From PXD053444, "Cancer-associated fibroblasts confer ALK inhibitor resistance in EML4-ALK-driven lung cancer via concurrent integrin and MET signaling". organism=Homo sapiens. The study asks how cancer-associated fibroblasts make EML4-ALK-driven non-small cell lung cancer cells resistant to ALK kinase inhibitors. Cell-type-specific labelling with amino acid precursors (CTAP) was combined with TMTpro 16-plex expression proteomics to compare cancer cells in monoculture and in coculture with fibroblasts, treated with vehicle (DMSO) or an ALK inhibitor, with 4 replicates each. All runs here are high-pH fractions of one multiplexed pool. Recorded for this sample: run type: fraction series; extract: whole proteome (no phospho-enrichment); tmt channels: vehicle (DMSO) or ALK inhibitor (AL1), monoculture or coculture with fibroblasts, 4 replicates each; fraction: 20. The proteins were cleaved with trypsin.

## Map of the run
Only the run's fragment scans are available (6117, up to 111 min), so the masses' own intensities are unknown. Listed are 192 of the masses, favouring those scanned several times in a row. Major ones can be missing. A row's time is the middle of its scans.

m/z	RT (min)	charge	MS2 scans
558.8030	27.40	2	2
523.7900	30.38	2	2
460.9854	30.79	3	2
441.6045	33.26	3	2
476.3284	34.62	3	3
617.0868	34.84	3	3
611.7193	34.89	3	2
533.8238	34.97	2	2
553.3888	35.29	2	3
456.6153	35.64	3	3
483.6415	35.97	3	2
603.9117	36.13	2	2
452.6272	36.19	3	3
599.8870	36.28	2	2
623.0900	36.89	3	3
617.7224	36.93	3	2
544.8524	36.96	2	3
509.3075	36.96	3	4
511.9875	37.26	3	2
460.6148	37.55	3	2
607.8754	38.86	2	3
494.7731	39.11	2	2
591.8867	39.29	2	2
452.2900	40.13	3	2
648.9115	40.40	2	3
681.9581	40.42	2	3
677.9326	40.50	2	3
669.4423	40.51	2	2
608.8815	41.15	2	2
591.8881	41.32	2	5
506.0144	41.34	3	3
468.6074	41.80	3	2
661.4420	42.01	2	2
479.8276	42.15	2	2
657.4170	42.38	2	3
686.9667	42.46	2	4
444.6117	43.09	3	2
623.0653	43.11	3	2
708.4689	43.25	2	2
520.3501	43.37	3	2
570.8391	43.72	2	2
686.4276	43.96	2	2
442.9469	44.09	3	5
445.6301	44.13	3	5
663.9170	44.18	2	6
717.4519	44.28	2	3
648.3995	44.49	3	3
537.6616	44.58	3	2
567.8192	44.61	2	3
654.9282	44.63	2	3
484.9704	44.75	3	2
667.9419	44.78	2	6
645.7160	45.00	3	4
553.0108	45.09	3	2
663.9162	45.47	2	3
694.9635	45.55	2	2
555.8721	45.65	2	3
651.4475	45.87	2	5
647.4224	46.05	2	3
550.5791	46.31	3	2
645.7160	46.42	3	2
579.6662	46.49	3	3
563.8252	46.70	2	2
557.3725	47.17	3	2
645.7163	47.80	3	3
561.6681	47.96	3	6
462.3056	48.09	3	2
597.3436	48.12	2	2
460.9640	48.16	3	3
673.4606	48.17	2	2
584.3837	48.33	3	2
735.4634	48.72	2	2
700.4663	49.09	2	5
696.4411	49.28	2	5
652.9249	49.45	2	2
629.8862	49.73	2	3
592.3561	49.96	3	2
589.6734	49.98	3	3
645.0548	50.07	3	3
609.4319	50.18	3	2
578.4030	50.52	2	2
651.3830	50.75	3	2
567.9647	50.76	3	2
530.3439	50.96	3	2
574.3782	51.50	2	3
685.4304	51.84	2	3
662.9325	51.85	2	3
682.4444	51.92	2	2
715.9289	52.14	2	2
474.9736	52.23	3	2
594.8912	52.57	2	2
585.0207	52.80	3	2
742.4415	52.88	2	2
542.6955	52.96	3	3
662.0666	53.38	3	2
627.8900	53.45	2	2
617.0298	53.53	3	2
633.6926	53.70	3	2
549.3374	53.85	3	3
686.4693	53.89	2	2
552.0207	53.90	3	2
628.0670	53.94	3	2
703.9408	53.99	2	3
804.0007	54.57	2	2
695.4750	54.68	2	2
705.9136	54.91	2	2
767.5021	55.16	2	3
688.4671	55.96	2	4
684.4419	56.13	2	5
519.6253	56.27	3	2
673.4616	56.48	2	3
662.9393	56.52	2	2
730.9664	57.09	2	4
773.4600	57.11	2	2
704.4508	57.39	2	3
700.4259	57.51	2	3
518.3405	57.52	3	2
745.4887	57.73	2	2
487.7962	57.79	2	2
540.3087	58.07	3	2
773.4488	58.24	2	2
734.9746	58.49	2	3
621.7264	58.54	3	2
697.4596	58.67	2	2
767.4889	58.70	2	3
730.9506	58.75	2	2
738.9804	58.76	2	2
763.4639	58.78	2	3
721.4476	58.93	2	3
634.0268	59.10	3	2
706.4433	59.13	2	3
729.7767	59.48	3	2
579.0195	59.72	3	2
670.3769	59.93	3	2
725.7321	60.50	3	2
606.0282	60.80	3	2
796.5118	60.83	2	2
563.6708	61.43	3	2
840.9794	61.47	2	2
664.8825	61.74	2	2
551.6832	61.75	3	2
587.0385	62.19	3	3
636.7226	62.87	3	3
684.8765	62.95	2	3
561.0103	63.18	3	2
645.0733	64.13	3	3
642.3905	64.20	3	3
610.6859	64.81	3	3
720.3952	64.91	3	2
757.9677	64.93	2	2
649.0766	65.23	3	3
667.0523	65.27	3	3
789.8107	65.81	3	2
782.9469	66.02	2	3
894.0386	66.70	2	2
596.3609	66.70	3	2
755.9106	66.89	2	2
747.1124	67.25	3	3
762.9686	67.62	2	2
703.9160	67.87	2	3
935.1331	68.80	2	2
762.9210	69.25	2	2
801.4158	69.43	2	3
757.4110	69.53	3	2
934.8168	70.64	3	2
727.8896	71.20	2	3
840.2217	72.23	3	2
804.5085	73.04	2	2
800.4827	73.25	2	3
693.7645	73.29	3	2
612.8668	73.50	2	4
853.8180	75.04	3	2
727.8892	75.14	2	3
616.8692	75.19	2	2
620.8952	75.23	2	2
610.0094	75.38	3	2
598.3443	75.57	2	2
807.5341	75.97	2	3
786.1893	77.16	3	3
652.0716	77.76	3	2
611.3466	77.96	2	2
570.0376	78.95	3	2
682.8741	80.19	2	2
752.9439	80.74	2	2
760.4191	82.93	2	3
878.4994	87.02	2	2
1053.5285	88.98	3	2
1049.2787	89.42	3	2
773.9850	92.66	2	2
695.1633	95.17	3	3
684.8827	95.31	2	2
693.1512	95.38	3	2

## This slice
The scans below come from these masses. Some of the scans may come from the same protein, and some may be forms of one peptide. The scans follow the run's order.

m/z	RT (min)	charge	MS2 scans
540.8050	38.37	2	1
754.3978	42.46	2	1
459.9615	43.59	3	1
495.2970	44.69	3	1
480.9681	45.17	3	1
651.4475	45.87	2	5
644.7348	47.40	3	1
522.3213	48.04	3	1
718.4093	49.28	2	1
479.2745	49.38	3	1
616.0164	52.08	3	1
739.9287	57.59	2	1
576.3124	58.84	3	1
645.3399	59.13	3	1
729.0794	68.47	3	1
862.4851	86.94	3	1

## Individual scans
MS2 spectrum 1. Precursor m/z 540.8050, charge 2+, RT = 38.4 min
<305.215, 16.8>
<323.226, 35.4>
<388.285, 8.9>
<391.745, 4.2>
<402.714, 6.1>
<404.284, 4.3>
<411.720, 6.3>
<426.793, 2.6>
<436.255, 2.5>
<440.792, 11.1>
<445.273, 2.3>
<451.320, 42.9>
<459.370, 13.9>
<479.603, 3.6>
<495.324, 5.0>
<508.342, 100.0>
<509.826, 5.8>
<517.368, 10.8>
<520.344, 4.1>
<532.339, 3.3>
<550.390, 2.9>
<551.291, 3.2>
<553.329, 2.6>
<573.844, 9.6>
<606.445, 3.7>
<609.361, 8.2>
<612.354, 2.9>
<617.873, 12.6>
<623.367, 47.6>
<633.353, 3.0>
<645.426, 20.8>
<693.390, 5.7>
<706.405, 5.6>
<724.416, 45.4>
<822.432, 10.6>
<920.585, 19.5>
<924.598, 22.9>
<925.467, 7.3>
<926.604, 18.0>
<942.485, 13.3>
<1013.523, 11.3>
Peak annotations: no assignments
Potential peptides: unidentified

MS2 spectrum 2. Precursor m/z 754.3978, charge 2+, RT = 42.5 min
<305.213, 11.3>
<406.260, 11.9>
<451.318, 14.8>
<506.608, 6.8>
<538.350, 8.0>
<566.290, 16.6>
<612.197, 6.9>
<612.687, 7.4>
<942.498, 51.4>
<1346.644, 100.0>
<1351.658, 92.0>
Peak annotations: y1 at 451.318, y2 at 538.350, y5 at 942.498, b1 at 406.260, b2 at 566.290, intact tag at 305.213
Potential peptides:
  [+304.2071]-TC[+57.0215]PFC[+57.0215]SK[+304.2071], 85%

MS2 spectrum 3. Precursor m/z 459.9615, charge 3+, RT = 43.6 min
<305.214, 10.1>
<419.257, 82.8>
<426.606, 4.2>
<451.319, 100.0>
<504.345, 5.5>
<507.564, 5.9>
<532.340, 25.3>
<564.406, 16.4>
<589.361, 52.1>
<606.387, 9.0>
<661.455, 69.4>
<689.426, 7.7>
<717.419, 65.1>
Peak annotations: y1 at 451.319, y2 at 564.406, y3 at 661.455, b1 at 419.257, b2 at 532.340, b3 at 589.361, b4 at 717.419, a2 at 504.345, a4 at 689.426, intact tag at 305.214
Potential peptides:
  [+304.2071]-NLGQPIK[+304.2071], 99%

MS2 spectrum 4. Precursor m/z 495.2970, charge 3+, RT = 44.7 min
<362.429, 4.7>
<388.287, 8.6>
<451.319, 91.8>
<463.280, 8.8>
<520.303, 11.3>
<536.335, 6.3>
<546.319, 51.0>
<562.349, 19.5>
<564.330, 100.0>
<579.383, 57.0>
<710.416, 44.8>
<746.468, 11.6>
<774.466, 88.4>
Peak annotations: y1 at 451.319, y2 at 579.383, y3 at 710.416, b2 at 463.280, b3 at 564.330, b5 at 774.466, y2-NH3 at 562.349, b3-H2O at 546.319, a3 at 536.335, a5 at 746.468
Potential peptides:
  [+304.2071]-GTTPLMQK[+304.2071], 99%

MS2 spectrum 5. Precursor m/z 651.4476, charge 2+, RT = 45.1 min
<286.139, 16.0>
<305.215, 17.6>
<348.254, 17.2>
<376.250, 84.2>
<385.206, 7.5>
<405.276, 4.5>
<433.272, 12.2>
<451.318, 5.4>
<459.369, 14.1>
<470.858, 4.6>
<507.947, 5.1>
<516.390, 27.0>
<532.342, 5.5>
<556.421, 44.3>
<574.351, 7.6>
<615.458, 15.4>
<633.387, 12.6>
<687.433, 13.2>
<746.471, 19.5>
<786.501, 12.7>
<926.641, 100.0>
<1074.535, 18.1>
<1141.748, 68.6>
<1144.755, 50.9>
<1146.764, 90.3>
Peak annotations: no assignments
Potential peptides: unidentified

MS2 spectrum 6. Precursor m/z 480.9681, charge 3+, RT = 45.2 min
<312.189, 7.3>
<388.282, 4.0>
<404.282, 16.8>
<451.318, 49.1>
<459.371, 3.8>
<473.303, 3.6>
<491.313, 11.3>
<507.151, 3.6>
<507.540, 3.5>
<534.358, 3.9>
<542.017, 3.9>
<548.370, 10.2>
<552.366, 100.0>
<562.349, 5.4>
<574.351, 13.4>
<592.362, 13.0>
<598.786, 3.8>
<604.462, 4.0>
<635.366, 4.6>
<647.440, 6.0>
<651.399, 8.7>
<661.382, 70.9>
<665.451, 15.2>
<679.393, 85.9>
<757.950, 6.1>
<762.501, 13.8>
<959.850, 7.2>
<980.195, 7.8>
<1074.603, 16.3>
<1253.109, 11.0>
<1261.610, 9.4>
Peak annotations: y1 at 451.318, y2 at 552.366, y3 at 665.451, y4 at 762.501, b1 at 404.282, b2 at 491.313, b3 at 592.362, b4 at 679.393, y2-H2O at 534.358, y3-H2O at 647.440, b2-H2O at 473.303, b3-H2O at 574.351, b4-H2O at 661.382, a4 at 651.399, internal-PLT at 312.189
Potential peptides:
  [+304.2071]-VSTSPLTK[+304.2071], 99%

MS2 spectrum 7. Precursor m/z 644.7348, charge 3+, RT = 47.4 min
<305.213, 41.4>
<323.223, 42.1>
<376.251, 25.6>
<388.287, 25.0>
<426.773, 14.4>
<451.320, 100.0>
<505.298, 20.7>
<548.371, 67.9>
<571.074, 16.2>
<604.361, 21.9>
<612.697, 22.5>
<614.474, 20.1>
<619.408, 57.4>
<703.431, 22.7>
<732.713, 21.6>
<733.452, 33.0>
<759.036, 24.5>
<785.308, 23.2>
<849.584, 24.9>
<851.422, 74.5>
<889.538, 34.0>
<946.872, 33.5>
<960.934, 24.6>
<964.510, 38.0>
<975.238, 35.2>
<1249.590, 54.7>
Peak annotations: y1 at 451.320, y3 at 619.408, y4 at 733.452, b1 at 376.251, b2 at 505.298, b3 at 604.361, b4 at 703.431, intact tag at 305.213
Potential peptides:
  [+304.2071]-AEVVQVIRNPAK[+304.2071], 99%

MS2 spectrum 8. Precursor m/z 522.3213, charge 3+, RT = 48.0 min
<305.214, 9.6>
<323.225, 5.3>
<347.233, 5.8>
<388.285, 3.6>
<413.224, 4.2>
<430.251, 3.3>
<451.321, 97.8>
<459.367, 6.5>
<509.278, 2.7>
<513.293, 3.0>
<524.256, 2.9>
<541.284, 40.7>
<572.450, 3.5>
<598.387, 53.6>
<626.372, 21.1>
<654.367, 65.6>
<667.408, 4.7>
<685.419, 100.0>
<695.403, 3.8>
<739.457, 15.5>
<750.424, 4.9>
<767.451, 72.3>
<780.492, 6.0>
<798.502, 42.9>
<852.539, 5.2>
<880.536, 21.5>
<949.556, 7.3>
Peak annotations: y1 at 451.321, y2 at 598.387, y3 at 685.419, y4 at 798.502, b3 at 413.224, b4 at 541.284, b5 at 654.367, b6 at 767.451, b7 at 880.536, y3-H2O at 667.408, y4-H2O at 780.492, b4-NH3 at 524.256, b6-NH3 at 750.424, b8-H2O at 949.556, a5 at 626.372, a6 at 739.457, a7 at 852.539, intact tag at 305.214
Potential peptides:
  QRQQILLSFK[+304.2071], 99%

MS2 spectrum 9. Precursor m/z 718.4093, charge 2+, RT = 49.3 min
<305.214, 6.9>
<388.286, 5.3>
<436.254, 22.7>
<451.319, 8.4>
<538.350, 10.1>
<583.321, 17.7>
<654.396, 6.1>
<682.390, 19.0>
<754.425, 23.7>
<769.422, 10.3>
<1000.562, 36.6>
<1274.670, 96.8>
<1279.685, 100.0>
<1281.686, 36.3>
Peak annotations: y1 at 451.319, y2 at 538.350, y4 at 754.425, y6 at 1000.562, b1 at 436.254, b2 at 583.321, b3 at 682.390, b4 at 769.422, a3 at 654.396, intact tag at 305.214
Potential peptides:
  [+304.2071]-MFVSESK[+304.2071], 99%

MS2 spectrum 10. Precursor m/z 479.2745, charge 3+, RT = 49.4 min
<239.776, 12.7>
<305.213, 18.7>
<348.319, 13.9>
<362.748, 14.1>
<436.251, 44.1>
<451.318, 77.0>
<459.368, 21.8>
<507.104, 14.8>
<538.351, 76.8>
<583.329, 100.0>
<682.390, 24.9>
The same neutral mass as scan 9, in a different charge state and at about the same time. Recurring here: scan 9's b1, b3, y1 and y2.
Peak annotations: y1 at 451.318, y2 at 538.351, b1 at 436.251, b3 at 682.390, intact tag at 305.213
Potential peptides:
  [+304.2071]-MFVSESK[+304.2071], 99%

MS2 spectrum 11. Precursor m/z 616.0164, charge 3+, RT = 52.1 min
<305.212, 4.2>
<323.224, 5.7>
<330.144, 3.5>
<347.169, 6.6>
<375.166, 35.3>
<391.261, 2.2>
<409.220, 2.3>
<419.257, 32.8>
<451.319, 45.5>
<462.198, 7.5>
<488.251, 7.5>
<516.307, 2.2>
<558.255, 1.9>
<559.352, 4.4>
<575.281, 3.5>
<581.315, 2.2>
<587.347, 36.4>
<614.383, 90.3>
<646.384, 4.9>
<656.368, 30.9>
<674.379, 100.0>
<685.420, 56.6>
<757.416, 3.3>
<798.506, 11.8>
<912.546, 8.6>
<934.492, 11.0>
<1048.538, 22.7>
Peak annotations: y1 at 451.319, y2 at 614.383, y3 at 685.420, y4 at 798.506, y5 at 912.546, b1 at 419.257, b2 at 516.307, b3 at 587.347, b4 at 674.379, b6 at 934.492, b7 at 1048.538, b4-H2O at 656.368, a1 at 391.261, a3 at 559.352, a4 at 646.384, internal-PYN at 375.166, internal-SPYN at 462.198, internal-PYNL at 488.251, intact tag at 305.212
Potential peptides:
  [+304.2071]-NPASPYNLAYK[+304.2071], 99%

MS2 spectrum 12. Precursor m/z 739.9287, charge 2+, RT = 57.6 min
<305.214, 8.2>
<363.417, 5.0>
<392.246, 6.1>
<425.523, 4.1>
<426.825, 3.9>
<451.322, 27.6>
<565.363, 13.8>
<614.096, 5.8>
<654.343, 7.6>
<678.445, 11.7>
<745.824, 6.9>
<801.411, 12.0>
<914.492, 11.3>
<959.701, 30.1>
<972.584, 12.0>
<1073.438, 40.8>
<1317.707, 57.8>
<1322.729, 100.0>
Peak annotations: y1 at 451.322, y2 at 565.363, y3 at 678.445, y5 at 972.584, b1 at 392.246, b3 at 654.343, b4 at 801.411, b5 at 914.492, intact tag at 305.214
Potential peptides:
  [+304.2071]-SDFFINK[+304.2071], 99%

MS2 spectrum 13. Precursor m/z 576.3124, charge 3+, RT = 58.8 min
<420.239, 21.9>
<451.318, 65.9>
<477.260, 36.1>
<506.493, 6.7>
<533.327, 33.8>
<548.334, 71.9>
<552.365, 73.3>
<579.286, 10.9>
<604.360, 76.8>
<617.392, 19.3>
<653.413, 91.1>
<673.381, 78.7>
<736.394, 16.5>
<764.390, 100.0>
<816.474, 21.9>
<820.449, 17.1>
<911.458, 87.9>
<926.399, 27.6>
Peak annotations: y1 at 451.318, y2 at 552.365, y3 at 653.413, y4 at 816.474, b1 at 420.239, b2 at 533.327, b3 at 604.360, b4 at 764.390, b5 at 911.458, a4 at 736.394
Potential peptides:
  [+304.2071]-DLAC[+57.0215]FYTTK[+304.2071], 90%

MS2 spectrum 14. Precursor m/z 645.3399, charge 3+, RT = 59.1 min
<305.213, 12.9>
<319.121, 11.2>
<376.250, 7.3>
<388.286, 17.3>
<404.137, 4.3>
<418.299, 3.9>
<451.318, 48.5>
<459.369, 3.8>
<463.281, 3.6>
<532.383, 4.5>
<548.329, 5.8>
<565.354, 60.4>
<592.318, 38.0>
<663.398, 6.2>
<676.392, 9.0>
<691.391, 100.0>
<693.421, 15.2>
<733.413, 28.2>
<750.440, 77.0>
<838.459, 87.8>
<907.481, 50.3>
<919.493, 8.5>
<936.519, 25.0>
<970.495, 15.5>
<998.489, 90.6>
Peak annotations: y1 at 451.318, y3 at 693.421, y4 at 750.440, y5 at 936.519, b1 at 376.250, b2 at 463.281, b3 at 592.318, b4 at 691.391, b5 at 838.459, b6 at 998.489, y2-NH3 at 548.329, y3-NH3 at 676.392, y4-NH3 at 733.413, y5-NH3 at 919.493, a4 at 663.398, a6 at 970.495, internal-C[+57.0215]WG at 404.137, intact tag at 305.213
Potential peptides:
  [+304.2071]-ASEVFC[+57.0215]WGQNK[+304.2071], 99%

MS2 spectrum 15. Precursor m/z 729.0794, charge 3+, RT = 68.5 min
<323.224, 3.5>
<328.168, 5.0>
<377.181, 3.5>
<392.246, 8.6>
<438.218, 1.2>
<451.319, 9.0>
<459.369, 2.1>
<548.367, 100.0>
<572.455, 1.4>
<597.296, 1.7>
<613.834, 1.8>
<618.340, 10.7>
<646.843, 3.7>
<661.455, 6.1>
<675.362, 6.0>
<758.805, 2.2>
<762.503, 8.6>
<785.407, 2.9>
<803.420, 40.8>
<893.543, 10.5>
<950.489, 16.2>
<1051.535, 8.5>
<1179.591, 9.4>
Peak annotations: y1 at 451.319, y2 at 548.367, y3 at 661.455, y4 at 762.503, y5 at 893.543, b1 at 392.246, b3 at 618.340, b4 at 675.362, b5 at 803.420, b6 at 950.489, b7 at 1051.535, b8 at 1179.591, b5-H2O at 785.407, internal-QFT at 377.181
Potential peptides:
  [+304.2071]-SPEGQFTQLMTLPK[+304.2071], 99%

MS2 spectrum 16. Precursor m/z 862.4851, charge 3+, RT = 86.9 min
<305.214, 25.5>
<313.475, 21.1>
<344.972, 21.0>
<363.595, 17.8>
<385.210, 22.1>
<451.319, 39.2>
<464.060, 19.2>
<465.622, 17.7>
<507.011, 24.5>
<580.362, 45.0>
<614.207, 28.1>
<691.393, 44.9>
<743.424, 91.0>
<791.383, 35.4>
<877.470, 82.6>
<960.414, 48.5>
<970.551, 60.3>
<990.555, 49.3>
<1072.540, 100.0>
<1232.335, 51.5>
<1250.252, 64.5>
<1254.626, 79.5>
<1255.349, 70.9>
Peak annotations: y1 at 451.319, y2 at 580.362, y3 at 743.424, y5 at 970.551, b4 at 691.393, b5 at 877.470, b6 at 990.555, internal-LGVD at 385.210, intact tag at 305.214
Potential peptides:
  [+304.2071]-GTDLWLGVDALGLNIYEK[+304.2071], 90%

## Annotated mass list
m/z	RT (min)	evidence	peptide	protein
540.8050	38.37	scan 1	unlabelled	-
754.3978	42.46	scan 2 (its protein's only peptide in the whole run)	[+304.2071]-TC[+57.0215]PFC[+57.0215]SK[+304.2071]	PTGES2 (rests on one peptide)
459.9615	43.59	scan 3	[+304.2071]-NLGQPIK[+304.2071]	HSPA4
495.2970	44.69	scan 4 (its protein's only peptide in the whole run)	[+304.2071]-GTTPLMQK[+304.2071]	CTNND1 (rests on one peptide)
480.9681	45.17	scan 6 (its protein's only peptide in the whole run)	[+304.2071]-VSTSPLTK[+304.2071]	TMX2 (rests on one peptide)
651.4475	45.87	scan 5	unlabelled	-
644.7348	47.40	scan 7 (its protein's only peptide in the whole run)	[+304.2071]-AEVVQVIRNPAK[+304.2071]	CCDC86 (rests on one peptide)
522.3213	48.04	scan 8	QRQQILLSFK[+304.2071]	ANXA11
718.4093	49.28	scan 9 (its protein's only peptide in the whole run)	[+304.2071]-MFVSESK[+304.2071]	RP2 (rests on one peptide)
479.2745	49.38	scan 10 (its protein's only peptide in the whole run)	[+304.2071]-MFVSESK[+304.2071]	RP2 (rests on one peptide)
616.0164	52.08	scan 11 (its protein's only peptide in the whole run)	[+304.2071]-NPASPYNLAYK[+304.2071]	ATP6AP2 (rests on one peptide)
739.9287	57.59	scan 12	[+304.2071]-SDFFINK[+304.2071]	HERC4
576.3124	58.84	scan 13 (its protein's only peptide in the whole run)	[+304.2071]-DLAC[+57.0215]FYTTK[+304.2071]	DNAJC13 (rests on one peptide)
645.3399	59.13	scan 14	[+304.2071]-ASEVFC[+57.0215]WGQNK[+304.2071]	HERC4
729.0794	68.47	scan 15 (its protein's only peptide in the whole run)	[+304.2071]-SPEGQFTQLMTLPK[+304.2071]	TAMM41 (rests on one peptide)
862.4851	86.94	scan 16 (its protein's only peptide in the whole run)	[+304.2071]-GTDLWLGVDALGLNIYEK[+304.2071]	EZR (rests on one peptide)

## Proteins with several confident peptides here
- Scans 12 and 14: 2 peptides of Probable E3 ubiquitin-protein ligase HERC4 (HERC4, Q5GLZ8). These scans cover residues 28-34 and 155-165 of its 1057 residues.